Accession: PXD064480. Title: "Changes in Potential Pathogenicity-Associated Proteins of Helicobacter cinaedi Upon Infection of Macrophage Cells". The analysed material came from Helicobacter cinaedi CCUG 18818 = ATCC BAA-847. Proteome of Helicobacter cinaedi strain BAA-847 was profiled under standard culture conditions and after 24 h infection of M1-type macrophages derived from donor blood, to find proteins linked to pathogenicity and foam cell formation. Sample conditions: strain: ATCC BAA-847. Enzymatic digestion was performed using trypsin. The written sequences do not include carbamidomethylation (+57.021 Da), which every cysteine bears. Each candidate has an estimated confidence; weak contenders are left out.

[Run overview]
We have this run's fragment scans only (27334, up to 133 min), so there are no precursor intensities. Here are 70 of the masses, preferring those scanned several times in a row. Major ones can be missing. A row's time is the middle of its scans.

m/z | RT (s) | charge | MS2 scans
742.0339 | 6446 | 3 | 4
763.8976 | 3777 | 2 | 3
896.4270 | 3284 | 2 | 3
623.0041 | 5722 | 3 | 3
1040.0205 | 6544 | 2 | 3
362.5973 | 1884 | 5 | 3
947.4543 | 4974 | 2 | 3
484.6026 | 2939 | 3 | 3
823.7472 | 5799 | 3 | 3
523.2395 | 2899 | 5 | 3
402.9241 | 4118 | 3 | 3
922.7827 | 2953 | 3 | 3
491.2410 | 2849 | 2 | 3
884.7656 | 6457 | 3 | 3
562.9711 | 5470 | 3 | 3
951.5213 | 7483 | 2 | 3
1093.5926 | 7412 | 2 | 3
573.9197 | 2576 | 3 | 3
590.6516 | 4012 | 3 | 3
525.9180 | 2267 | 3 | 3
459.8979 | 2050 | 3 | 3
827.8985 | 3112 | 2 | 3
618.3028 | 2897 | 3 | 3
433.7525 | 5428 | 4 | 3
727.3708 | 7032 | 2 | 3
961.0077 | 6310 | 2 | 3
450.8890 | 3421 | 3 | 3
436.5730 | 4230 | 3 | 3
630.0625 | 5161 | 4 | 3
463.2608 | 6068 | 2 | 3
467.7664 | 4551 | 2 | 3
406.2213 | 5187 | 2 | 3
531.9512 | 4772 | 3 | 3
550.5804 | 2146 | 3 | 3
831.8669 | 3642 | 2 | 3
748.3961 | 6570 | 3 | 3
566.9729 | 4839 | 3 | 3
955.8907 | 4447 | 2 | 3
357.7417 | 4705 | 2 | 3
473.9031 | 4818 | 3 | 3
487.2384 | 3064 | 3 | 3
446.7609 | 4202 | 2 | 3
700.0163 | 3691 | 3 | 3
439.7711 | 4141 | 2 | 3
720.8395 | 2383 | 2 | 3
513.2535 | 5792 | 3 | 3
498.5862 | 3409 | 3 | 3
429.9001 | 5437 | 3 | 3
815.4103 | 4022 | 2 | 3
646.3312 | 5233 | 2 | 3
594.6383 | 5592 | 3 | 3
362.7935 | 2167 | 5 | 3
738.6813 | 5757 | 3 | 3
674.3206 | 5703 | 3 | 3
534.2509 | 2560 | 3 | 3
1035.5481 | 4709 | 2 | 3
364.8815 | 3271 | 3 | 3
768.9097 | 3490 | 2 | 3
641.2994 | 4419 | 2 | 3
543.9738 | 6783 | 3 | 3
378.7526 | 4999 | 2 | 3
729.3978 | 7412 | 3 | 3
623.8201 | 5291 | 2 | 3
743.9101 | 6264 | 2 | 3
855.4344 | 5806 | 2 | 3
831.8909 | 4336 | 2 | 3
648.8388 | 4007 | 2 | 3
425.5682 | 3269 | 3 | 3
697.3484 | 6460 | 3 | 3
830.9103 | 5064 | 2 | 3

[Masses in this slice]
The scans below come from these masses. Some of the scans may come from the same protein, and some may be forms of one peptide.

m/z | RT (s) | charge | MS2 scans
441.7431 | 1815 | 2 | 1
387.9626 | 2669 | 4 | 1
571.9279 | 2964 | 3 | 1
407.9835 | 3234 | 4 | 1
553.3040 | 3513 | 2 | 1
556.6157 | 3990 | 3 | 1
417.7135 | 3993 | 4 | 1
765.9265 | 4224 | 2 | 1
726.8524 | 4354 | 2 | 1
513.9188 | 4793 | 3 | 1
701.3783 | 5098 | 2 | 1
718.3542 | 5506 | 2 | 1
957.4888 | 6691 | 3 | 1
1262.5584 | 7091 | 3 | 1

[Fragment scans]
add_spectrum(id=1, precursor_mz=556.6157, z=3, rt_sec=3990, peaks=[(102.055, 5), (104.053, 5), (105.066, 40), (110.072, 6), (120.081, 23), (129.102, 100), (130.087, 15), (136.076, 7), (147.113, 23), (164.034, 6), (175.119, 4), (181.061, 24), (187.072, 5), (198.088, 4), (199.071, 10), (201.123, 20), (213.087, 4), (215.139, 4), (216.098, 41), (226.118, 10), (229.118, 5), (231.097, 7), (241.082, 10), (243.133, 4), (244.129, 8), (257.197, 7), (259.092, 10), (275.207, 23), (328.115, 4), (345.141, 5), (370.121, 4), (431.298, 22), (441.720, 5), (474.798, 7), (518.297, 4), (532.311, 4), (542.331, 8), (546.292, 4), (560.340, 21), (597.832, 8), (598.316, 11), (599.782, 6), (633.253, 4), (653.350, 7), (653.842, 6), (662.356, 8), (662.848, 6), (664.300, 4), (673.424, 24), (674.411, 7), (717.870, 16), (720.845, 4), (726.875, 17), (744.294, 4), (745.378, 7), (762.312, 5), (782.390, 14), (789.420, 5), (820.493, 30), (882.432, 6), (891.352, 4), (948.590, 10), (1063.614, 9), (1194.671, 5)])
Peak assignments:
| m/z | ion |
|---|---|
| 147.113 | y1 |
| 275.207 | y2 |
| 431.298 | y4 |
| 560.340 | y5 |
| 673.424 | y6 |
| 820.493 | y7 |
| 948.590 | y8 |
| 474.798 | y8++ |
| 1063.614 | y9 |
| 532.311 | y9++ |
| 597.832 | y10++ |
| 662.356 | y11++ |
| 726.875 | y12++ |
| 216.098 | b2 |
| 345.141 | b3 |
| 129.102 | y1-H2O |
| 130.087 | y1-NH3 |
| 257.197 | y2-H2O |
| 542.331 | y5-H2O |
| 653.350 | y11-H2O++ |
| 653.842 | y11-NH3++ |
| 717.870 | y12-H2O++ |
| 782.390 | y13-NH3++ |
| 198.088 | b2-H2O |
| 199.071 | b2-NH3 |
| 328.115 | b3-NH3 |
| 187.072 | int EG |
| 215.139 | int LE-CO |
| 231.097 | int EE-CO |
| 241.082 | int EE-H2O |
| 243.133 | int LE |
| 244.129 | int DK |
| 259.092 | int EE |
| 518.297 | int KFLE |
| 102.055 | immonium E |
| 104.053 | immonium M |
| 120.081 | immonium F |
Peptide candidates:
* SQEEMDKFLEGVKK 0.99

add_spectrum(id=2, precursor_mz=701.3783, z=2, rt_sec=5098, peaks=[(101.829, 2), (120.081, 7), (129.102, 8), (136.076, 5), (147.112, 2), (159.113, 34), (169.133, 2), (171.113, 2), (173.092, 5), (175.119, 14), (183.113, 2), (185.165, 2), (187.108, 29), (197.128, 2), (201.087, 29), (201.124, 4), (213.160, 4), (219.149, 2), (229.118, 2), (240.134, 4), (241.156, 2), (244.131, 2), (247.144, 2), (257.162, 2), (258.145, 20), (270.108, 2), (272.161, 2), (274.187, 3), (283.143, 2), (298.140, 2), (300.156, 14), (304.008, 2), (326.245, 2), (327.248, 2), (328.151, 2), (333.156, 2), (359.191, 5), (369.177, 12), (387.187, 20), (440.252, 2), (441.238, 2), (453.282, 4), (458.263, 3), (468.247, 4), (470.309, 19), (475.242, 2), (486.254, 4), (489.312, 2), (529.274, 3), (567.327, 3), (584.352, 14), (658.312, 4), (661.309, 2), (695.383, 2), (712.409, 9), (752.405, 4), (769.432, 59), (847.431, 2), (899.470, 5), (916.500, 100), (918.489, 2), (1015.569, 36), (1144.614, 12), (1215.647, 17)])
Peak assignments:
| m/z | ion |
|---|---|
| 175.119 | y1 |
| 274.187 | y2 |
| 470.309 | y4 |
| 584.352 | y5 |
| 712.409 | y6 |
| 769.432 | y7 |
| 916.500 | y8 |
| 1015.569 | y9 |
| 1144.614 | y10 |
| 1215.647 | y11 |
| 187.108 | b2 |
| 258.145 | b3 |
| 387.187 | b4 |
| 486.254 | b5 |
| 257.162 | y2-NH3 |
| 453.282 | y4-NH3 |
| 567.327 | y5-NH3 |
| 695.383 | y6-NH3 |
| 752.405 | y7-NH3 |
| 899.470 | y8-NH3 |
| 240.134 | b3-H2O |
| 369.177 | b4-H2O |
| 468.247 | b5-H2O |
| 159.113 | a2 |
| 359.191 | a4 |
| 458.263 | a5 |
| 169.133 | int PV-CO |
| 171.113 | int VA |
| 173.092 | int AE-CO |
| 197.128 | int PV |
| 201.087 | int AE |
| 201.124 | int EV-CO |
| 219.149 | int VF-CO |
| 229.118 | int EV |
| 247.144 | int VF |
| 300.156 | int VAE |
| 333.156 | int FGQ |
| 120.081 | immonium F |
Peptide candidates:
* SVAEVFGQNPVVR 0.99

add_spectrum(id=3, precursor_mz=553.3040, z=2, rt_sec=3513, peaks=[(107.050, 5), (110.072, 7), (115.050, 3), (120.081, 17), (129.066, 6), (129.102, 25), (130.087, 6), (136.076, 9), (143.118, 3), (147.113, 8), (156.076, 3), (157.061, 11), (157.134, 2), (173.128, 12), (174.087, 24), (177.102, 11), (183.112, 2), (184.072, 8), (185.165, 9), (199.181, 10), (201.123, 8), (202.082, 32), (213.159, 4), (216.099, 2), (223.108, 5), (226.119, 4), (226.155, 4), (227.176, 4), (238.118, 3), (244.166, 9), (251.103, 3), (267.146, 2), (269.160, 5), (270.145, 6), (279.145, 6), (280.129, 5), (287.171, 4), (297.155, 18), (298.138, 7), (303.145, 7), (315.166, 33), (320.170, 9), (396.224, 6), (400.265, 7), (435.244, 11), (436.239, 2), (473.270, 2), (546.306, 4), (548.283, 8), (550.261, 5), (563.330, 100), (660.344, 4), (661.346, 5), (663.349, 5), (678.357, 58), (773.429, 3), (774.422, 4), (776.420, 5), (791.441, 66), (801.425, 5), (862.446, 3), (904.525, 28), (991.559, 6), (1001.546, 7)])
Peak assignments:
| m/z | ion |
|---|---|
| 147.113 | y1 |
| 244.166 | y2 |
| 400.265 | y3 |
| 563.330 | y4 |
| 678.357 | y5 |
| 791.441 | y6 |
| 396.224 | y6++ |
| 904.525 | y7 |
| 991.559 | y8 |
| 202.082 | b2 |
| 315.166 | b3 |
| 862.446 | b7 |
| 129.102 | y1-H2O |
| 130.087 | y1-NH3 |
| 226.155 | y2-H2O |
| 546.306 | y4-NH3 |
| 660.344 | y5-H2O |
| 773.429 | y6-H2O |
| 184.072 | b2-H2O |
| 297.155 | b3-H2O |
| 298.138 | b3-NH3 |
| 174.087 | a2 |
| 287.171 | a3 |
| 173.128 | int SL-CO |
| 183.112 | int SL-H2O |
| 199.181 | int LL-CO |
| 201.123 | int SL |
| 227.176 | int LL |
| 320.170 | int YR |
| 548.283 | int LDYR |
| 136.076 | immonium Y |
Peptide candidates:
* NSLLDYRPK 0.99

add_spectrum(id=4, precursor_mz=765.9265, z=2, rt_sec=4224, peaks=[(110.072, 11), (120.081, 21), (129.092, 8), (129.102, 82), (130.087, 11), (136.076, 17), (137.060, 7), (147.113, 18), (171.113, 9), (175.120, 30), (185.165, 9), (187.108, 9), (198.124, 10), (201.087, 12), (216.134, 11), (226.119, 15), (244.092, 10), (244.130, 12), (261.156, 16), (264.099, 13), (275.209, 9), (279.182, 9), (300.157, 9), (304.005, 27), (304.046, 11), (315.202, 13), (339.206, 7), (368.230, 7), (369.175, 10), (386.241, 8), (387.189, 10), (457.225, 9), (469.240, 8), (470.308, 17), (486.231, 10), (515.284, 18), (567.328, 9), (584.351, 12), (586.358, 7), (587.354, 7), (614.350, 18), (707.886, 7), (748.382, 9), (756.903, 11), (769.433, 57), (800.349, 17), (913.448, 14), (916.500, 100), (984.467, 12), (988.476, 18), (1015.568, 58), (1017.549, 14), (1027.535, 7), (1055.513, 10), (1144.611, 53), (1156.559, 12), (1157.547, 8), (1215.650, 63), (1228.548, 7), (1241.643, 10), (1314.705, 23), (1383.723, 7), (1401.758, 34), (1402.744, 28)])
Peak assignments:
| m/z | ion |
|---|---|
| 175.120 | y1 |
| 470.308 | y4 |
| 584.351 | y5 |
| 769.433 | y7 |
| 916.500 | y8 |
| 1015.568 | y9 |
| 1144.611 | y10 |
| 1215.650 | y11 |
| 1314.705 | y12 |
| 1401.758 | y13 |
| 216.134 | b2 |
| 315.202 | b3 |
| 386.241 | b4 |
| 515.284 | b5 |
| 614.350 | b6 |
| 567.328 | y5-NH3 |
| 1383.723 | y13-H2O |
| 198.124 | b2-H2O |
| 368.230 | b4-H2O |
| 586.358 | a6 |
| 756.903 | prec-NH3++ |
| 171.113 | int VA |
| 187.108 | int SV |
| 201.087 | int AE |
| 300.157 | int VAE |
| 387.189 | int SVAE |
| 120.081 | immonium F |
Peptide candidates:
* KSVAEVFGQNPVVR at M+1 0.99

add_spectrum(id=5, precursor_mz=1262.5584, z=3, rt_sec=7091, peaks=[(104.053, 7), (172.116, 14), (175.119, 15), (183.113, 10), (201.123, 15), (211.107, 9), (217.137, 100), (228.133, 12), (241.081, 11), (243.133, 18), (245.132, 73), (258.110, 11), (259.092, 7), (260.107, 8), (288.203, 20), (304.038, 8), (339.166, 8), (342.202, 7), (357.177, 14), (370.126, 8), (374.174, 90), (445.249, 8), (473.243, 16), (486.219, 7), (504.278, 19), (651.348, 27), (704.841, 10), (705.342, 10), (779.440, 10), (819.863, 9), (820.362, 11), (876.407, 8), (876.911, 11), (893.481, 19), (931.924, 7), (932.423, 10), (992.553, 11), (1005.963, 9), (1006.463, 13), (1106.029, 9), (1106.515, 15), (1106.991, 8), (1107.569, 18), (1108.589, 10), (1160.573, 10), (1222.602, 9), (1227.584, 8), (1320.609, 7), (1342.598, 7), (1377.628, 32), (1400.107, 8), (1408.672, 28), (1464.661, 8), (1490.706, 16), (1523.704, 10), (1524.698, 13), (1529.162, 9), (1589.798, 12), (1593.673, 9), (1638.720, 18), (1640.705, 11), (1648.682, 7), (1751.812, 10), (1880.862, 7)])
Peak assignments:
| m/z | ion |
|---|---|
| 175.119 | y1 |
| 288.203 | y2 |
| 504.278 | y4 |
| 651.348 | y5 |
| 779.440 | y6 |
| 893.481 | y7 |
| 992.553 | y8 |
| 1107.569 | y9 |
| 1222.602 | y10 |
| 1408.672 | y12 |
| 704.841 | y12++ |
| 1523.704 | y13 |
| 1638.720 | y14 |
| 819.863 | y14++ |
| 1751.812 | y15 |
| 876.407 | y15++ |
| 1005.963 | y17++ |
| 1106.029 | y19++ |
| 245.132 | b2 |
| 374.174 | b3 |
| 473.243 | b4 |
| 931.924 | y16-NH3++ |
| 1648.682 | y28-NH3++ |
| 217.137 | a2 |
| 445.249 | a4 |
| 183.113 | int SL-H2O |
| 201.123 | int SL |
| 228.133 | int VQ |
| 241.081 | int EE-H2O |
| 243.133 | int LE |
| 258.110 | int QE |
| 259.092 | int EE |
| 260.107 | int MQ |
| 339.166 | int EVQ-H2O |
| 342.202 | int LEV |
| 357.177 | int EVQ |
| 486.219 | int EVQE |
| 104.053 | immonium M |
| 705.342 | y12++ iso1 |
| 820.362 | y14++ iso1 |
| 876.911 | y15++ iso1 |
| 932.423 | y16-NH3++ iso1 |
| 1006.463 | y17++ iso1 |
| 1524.698 | y13 iso1 |
Peptide candidates:
* MLEVQEEEDDDIESLMQIDDGEDDVNKFSELR 0.99
Probably co-isolated: MNTIYDVVVIGCGPAGMSATIEAR, 2+, precursor 1263.12. Ions: y12 1160.573, y13 1320.609, y14 1377.628, y15 1490.706

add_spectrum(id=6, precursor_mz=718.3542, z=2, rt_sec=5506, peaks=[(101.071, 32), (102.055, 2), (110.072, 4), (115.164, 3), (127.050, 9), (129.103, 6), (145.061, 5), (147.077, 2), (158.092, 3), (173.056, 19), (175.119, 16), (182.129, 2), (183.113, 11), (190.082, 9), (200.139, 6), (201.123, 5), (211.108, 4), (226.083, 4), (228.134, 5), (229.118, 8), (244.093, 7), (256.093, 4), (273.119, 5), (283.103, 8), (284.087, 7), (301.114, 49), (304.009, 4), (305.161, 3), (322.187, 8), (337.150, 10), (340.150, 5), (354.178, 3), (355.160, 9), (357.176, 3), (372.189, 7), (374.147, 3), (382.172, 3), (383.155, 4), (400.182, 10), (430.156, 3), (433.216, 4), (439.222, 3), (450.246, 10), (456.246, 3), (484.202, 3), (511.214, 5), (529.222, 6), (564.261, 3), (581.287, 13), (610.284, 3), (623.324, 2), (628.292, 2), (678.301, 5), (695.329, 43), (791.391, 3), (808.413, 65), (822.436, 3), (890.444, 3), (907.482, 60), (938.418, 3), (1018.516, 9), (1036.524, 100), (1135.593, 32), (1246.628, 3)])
Peak assignments:
| m/z | ion |
|---|---|
| 175.119 | y1 |
| 322.187 | y2 |
| 450.246 | y3 |
| 581.287 | y4 |
| 695.329 | y5 |
| 808.413 | y6 |
| 907.482 | y7 |
| 1036.524 | y8 |
| 1135.593 | y9 |
| 173.056 | b2 |
| 301.114 | b3 |
| 400.182 | b4 |
| 529.222 | b5 |
| 628.292 | b6 |
| 158.092 | y1-NH3 |
| 305.161 | y2-NH3 |
| 433.216 | y3-NH3 |
| 564.261 | y4-NH3 |
| 678.301 | y5-NH3 |
| 791.391 | y6-NH3 |
| 1018.516 | y8-H2O |
| 1246.628 | y10-NH3 |
| 623.324 | y10-H2O++ |
| 283.103 | b3-H2O |
| 284.087 | b3-NH3 |
| 382.172 | b4-H2O |
| 383.155 | b4-NH3 |
| 511.214 | b5-H2O |
| 610.284 | b6-H2O |
| 145.061 | a2 |
| 273.119 | a3 |
| 372.189 | a4 |
| 200.139 | int QV-CO |
| 201.123 | int VE-CO |
| 211.108 | int VE-H2O |
| 228.134 | int QV |
| 229.118 | int VE |
| 244.093 | int DQ |
| 357.176 | int QVE |
| 374.147 | int NMQ |
| 456.246 | int QVEV |
| 101.071 | immonium Q |
| 102.055 | immonium E |
Peptide candidates:
* GDQVEVINMQFR 0.99

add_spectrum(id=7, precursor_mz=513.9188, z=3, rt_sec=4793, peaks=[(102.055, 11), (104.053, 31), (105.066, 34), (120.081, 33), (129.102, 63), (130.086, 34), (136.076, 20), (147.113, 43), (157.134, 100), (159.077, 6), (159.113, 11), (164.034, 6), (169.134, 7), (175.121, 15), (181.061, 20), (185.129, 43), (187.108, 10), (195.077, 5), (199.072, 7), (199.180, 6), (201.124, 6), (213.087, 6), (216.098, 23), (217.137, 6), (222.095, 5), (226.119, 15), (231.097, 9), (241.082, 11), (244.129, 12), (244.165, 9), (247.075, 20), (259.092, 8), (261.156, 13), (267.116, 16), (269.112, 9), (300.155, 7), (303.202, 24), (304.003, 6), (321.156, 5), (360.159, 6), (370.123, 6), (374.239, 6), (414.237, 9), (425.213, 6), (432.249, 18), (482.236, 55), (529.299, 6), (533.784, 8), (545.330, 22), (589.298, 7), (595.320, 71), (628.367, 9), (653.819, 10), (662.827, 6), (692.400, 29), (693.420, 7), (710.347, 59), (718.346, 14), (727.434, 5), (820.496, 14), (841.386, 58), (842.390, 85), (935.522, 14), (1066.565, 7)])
Against scan 1, the neutral mass is about 128.09 Da lighter. Shared peaks include that scan's b2 and y1. Shifted by that mass: scan 1's y4 to 303.202 (y3 here), y5 to 432.249 (y4 here), y6 to 545.330 (y5 here), y7 to 692.400 (y6 here), y8 to 820.496 (y7 here).
Peak assignments:
| m/z | ion |
|---|---|
| 147.113 | y1 |
| 303.202 | y3 |
| 432.249 | y4 |
| 545.330 | y5 |
| 692.400 | y6 |
| 820.496 | y7 |
| 935.522 | y8 |
| 1066.565 | y9 |
| 533.784 | y9++ |
| 662.827 | y11++ |
| 216.098 | b2 |
| 129.102 | y1-H2O |
| 130.086 | y1-NH3 |
| 414.237 | y4-H2O |
| 589.298 | y10-H2O++ |
| 653.819 | y11-H2O++ |
| 718.346 | y12-NH3++ |
| 199.072 | b2-NH3 |
| 300.155 | int LEG |
| 102.055 | immonium E |
| 104.053 | immonium M |
| 120.081 | immonium F |
Peptide candidates:
* SQEEMDKFLEGVK 0.99
Probably co-isolated: ALMDLGSYR, 2+, precursor 513.26. Ions: y1 175.121, b2 185.129, y3 425.213, y4 482.236, y5 595.320, y6 710.347, y7 841.386

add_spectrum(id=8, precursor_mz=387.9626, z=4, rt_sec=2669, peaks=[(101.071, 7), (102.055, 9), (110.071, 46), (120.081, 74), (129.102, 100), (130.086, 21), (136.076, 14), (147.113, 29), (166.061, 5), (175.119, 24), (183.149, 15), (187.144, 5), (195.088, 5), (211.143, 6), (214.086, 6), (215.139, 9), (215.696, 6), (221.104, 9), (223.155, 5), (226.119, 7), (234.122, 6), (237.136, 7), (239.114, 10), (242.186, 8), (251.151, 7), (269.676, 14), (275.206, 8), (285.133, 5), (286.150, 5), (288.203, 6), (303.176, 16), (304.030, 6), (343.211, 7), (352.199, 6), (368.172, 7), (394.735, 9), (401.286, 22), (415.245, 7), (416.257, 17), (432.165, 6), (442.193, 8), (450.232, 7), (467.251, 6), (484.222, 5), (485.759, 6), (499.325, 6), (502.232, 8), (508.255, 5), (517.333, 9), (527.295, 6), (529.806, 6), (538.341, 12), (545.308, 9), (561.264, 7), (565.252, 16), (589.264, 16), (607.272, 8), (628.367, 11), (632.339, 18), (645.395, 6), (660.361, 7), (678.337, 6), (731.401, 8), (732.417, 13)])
Peak assignments:
| m/z | ion |
|---|---|
| 147.113 | y1 |
| 275.206 | y2 |
| 517.333 | y4 |
| 645.395 | y5 |
| 732.417 | y6 |
| 415.245 | y7++ |
| 129.102 | y1-H2O |
| 130.086 | y1-NH3 |
| 499.325 | y4-H2O |
| 628.367 | y5-NH3 |
| 215.139 | a2 |
| 442.193 | int PSQE |
| 101.071 | immonium Q |
| 102.055 | immonium E |
| 120.081 | immonium F |
Peptide candidates:
* IEDKFSPSQELKK 0.99

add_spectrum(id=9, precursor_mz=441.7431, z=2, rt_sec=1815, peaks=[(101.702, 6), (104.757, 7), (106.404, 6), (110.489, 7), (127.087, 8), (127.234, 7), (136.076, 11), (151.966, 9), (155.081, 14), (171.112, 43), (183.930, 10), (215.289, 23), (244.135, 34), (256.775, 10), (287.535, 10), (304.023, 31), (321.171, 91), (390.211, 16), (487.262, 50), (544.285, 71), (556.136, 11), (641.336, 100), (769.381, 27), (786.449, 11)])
Peak assignments:
| m/z | ion |
|---|---|
| 769.381 | y6 |
Peptide candidates:
* LTQVEHR 0.35
* LQTVEHR 0.05
The peaks leave doubt about the order of one residue pair.

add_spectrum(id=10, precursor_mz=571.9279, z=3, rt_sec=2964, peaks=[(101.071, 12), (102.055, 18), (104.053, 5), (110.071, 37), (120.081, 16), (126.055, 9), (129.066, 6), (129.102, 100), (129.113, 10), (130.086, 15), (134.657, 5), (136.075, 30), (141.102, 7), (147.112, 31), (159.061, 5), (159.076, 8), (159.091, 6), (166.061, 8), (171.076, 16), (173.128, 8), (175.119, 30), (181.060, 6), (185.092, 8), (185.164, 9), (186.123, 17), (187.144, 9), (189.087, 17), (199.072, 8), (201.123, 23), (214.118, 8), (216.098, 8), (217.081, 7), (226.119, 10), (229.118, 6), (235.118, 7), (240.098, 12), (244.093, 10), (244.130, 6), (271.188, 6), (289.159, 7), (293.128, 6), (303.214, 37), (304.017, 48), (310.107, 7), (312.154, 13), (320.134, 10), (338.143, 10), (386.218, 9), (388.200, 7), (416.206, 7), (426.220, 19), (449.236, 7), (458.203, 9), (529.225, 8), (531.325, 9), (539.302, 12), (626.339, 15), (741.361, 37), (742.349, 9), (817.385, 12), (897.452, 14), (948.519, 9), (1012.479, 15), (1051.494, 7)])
Peak assignments:
| m/z | ion |
|---|---|
| 175.119 | y1 |
| 289.159 | y2 |
| 426.220 | y3 |
| 539.302 | y4 |
| 626.339 | y5 |
| 741.361 | y6 |
| 897.452 | y8 |
| 449.236 | y8++ |
| 1012.479 | y9 |
| 217.081 | b2 |
| 199.072 | b2-H2O |
| 102.055 | a1 |
| 189.087 | a2 |
| 101.071 | immonium Q |
| 110.071 | immonium H |
| 129.113 | immonium R |
Peptide candidates:
* ESEQDIN[Deamidated]GVDSLHNR 0.90

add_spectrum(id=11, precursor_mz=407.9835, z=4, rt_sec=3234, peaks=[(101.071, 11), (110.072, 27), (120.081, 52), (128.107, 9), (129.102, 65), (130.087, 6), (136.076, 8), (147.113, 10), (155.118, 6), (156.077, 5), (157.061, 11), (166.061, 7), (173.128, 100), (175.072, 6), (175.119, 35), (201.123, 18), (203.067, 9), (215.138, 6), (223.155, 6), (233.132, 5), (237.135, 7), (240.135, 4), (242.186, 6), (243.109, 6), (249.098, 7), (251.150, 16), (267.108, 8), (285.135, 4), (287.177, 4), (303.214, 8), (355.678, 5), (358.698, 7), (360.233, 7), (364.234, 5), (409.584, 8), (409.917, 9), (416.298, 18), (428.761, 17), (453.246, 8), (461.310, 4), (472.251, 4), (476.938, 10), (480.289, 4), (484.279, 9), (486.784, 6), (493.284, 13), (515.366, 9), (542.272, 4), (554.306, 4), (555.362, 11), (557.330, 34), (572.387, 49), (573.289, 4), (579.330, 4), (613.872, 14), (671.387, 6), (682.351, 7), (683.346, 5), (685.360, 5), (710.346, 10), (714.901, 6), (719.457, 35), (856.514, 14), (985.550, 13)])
Peak assignments:
| m/z | ion |
|---|---|
| 175.119 | y1 |
| 303.214 | y2 |
| 416.298 | y3 |
| 515.366 | y4 |
| 572.387 | y5 |
| 719.457 | y6 |
| 360.233 | y6++ |
| 856.514 | y7 |
| 428.761 | y7++ |
| 985.550 | y8 |
| 493.284 | y8++ |
| 557.330 | y9++ |
| 613.872 | y10++ |
| 409.584 | y10+++ |
| 671.387 | y11++ |
| 714.901 | y12++ |
| 476.938 | y12+++ |
| 201.123 | b2 |
| 555.362 | y5-NH3 |
| 484.279 | y8-H2O++ |
| 173.128 | a2 |
| 175.072 | int SD-CO |
| 203.067 | int SD |
| 242.186 | int IK |
| 249.098 | int EH-H2O |
| 267.108 | int EH |
| 285.135 | int HF |
| 542.272 | int KEHF |
| 110.072 | immonium H |
| 120.081 | immonium F |
| 409.917 | y10+++ iso1 |
Peptide candidates:
* TVSDIKEHFGVLKR 0.99

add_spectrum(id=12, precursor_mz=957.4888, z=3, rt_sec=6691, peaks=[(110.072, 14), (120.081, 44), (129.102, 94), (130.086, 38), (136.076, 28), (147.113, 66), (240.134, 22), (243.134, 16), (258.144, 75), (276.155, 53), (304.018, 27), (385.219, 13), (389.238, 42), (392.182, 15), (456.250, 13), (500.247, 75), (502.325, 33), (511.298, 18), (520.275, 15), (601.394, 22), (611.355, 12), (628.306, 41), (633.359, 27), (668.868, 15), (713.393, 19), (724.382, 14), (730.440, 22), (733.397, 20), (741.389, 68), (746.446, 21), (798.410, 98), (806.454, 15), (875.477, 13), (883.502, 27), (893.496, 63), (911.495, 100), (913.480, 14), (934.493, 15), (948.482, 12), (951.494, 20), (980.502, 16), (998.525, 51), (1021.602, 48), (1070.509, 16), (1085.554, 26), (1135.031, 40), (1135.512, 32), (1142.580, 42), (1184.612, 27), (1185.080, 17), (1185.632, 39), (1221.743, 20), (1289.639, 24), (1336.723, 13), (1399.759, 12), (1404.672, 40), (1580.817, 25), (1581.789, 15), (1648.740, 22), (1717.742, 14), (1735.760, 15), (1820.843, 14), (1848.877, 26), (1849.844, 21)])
Peak assignments:
| m/z | ion |
|---|---|
| 147.113 | y1 |
| 276.155 | y2 |
| 389.238 | y3 |
| 502.325 | y4 |
| 601.394 | y5 |
| 730.440 | y6 |
| 893.496 | y7 |
| 1021.602 | y8 |
| 511.298 | y8++ |
| 611.355 | y10++ |
| 1336.723 | y11 |
| 668.868 | y11++ |
| 733.397 | y12++ |
| 1580.817 | y13 |
| 385.219 | b3 |
| 500.247 | b4 |
| 628.306 | b5 |
| 741.389 | b6 |
| 798.410 | b7 |
| 911.495 | b8 |
| 456.250 | b8++ |
| 998.525 | b9 |
| 1085.554 | b10 |
| 1142.580 | b11 |
| 1289.639 | b12 |
| 1404.672 | b13 |
| 1648.740 | b15 |
| 1735.760 | b16 |
| 1848.877 | b17 |
| 1070.509 | b19++ |
| 1135.031 | b20++ |
| 129.102 | y1-H2O |
| 130.086 | y1-NH3 |
| 258.144 | y2-H2O |
| 875.477 | y7-H2O |
| 724.382 | y12-H2O++ |
| 120.081 | b2-NH3++ |
| 980.502 | b9-H2O |
| 1717.742 | b16-H2O |
| 713.393 | a6 |
| 883.502 | a8 |
| 243.134 | int LE |
| 392.182 | int YEV |
| 520.275 | int KYEV |
| 136.076 | immonium Y |
Peptide candidates:
* RVEDQLGLSSGFDEDSIKYEVLLEK at M+1 0.99

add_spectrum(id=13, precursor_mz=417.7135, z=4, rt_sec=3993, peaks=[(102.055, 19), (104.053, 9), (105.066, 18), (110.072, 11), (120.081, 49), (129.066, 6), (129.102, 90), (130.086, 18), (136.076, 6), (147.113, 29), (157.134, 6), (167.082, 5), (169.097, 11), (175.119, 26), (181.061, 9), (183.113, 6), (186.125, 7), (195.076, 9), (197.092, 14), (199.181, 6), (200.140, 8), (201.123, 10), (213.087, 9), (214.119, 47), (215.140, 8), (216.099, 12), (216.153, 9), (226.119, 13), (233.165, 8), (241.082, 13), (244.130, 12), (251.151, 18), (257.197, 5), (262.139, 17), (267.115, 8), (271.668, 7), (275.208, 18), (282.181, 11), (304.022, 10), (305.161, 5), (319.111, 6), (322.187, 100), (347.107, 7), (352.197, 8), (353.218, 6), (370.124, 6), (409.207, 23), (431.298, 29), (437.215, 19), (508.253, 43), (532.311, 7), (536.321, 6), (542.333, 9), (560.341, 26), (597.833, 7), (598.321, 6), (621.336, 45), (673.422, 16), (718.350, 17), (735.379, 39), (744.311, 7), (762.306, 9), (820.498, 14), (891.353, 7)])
The same neutral mass as scan 1, in a different charge state and at about the same time. The peaks in common include scan 1's y1, y2, y4, y5, y6, y7, y9++ and y10++.
Peak assignments:
| m/z | ion |
|---|---|
| 147.113 | y1 |
| 275.208 | y2 |
| 431.298 | y4 |
| 216.153 | y4++ |
| 560.341 | y5 |
| 673.422 | y6 |
| 820.498 | y7 |
| 532.311 | y9++ |
| 597.833 | y10++ |
| 216.099 | b2 |
| 129.102 | y1-H2O |
| 130.086 | y1-NH3 |
| 257.197 | y2-H2O |
| 542.333 | y5-H2O |
| 271.668 | y5-H2O++ |
| 102.055 | immonium E |
| 104.053 | immonium M |
| 120.081 | immonium F |
Peptide candidates:
* SQEEMDKFLEGVKK 0.99
Probably co-isolated: VNIADFR, 2+, precursor 417.73. Ions: y1 175.119, b2 214.119, y2 322.187, y3 437.215, y4 508.253, y5 621.336, y6 735.379

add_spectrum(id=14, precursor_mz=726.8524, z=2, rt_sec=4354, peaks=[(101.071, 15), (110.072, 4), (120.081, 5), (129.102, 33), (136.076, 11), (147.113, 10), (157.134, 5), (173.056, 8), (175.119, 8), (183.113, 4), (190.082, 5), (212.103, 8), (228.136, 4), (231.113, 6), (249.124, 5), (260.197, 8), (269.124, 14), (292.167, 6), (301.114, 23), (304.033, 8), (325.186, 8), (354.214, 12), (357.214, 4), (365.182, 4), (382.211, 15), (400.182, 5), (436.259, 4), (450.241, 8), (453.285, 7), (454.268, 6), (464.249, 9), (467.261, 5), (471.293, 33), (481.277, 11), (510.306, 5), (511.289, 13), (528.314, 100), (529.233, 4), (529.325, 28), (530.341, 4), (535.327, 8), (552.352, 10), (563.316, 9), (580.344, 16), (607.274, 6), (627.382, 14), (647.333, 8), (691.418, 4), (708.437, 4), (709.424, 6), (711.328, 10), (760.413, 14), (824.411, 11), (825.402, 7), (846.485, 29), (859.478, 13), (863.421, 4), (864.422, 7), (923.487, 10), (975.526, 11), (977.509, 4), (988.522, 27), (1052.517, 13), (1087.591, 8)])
Peak assignments:
| m/z | ion |
|---|---|
| 175.119 | y1 |
| 450.241 | y3 |
| 711.328 | y5 |
| 824.411 | y6 |
| 923.487 | y7 |
| 1052.517 | y8 |
| 173.056 | b2 |
| 301.114 | b3 |
| 400.182 | b4 |
| 529.233 | b5 |
| 760.413 | y6-CH4SO |
| 859.478 | y7-CH4SO |
| 988.522 | y8-CH4SO |
| 1087.591 | y9-CH4SO |
| 101.071 | immonium Q |
| 120.081 | immonium F |
Peptide candidates:
* GDQVEVINM[Oxidation]QFR at M+1 0.90

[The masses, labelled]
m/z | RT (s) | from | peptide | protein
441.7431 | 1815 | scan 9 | LTQVEHR (only a guess) | SERPINF1 of Bos taurus, a contaminant, if the peptide is right
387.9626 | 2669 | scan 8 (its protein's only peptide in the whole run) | IEDKFSPSQELKK | Uncharacterized protein (A0AAI8MM45) (rests on one peptide)
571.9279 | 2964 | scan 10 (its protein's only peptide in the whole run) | ESEQDIN[Deamidated]GVDSLHNR | Uncharacterized protein (A0AAI8MM45) (rests on one peptide)
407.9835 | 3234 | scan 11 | TVSDIKEHFGVLKR | fliF
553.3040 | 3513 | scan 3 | NSLLDYRPK | fliF
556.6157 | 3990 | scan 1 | SQEEMDKFLEGVKK | fliF
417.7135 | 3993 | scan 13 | SQEEMDKFLEGVKK | fliF
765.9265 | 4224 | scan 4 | KSVAEVFGQNPVVR at M+1 | fliF
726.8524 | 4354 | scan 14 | GDQVEVINM[Oxidation]QFR at M+1 | fliF
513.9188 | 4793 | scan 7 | SQEEMDKFLEGVK | fliF
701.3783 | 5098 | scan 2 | SVAEVFGQNPVVR | fliF
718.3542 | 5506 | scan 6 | GDQVEVINMQFR | fliF
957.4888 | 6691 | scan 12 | RVEDQLGLSSGFDEDSIKYEVLLEK at M+1 | fliF
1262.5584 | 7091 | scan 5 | MLEVQEEEDDDIESLMQIDDGEDDVNKFSELR | fliF

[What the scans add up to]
- Scans 1, 2, 3, 4, 5, 6, 7, 11, 12, 13 and 14: 9 peptides of Flagellar M-ring protein (fliF, A0AAI8ML49). These scans cover residues 282-295, 351-364, 393-406, 415-435, 480-511 and 513-537 of its 569 residues.
- Scans 8 and 10: 2 peptides of Uncharacterized protein (HCBAA847_1002, A0AAI8MM45). These scans cover residues 33-47 and 63-75 of its 160 residues.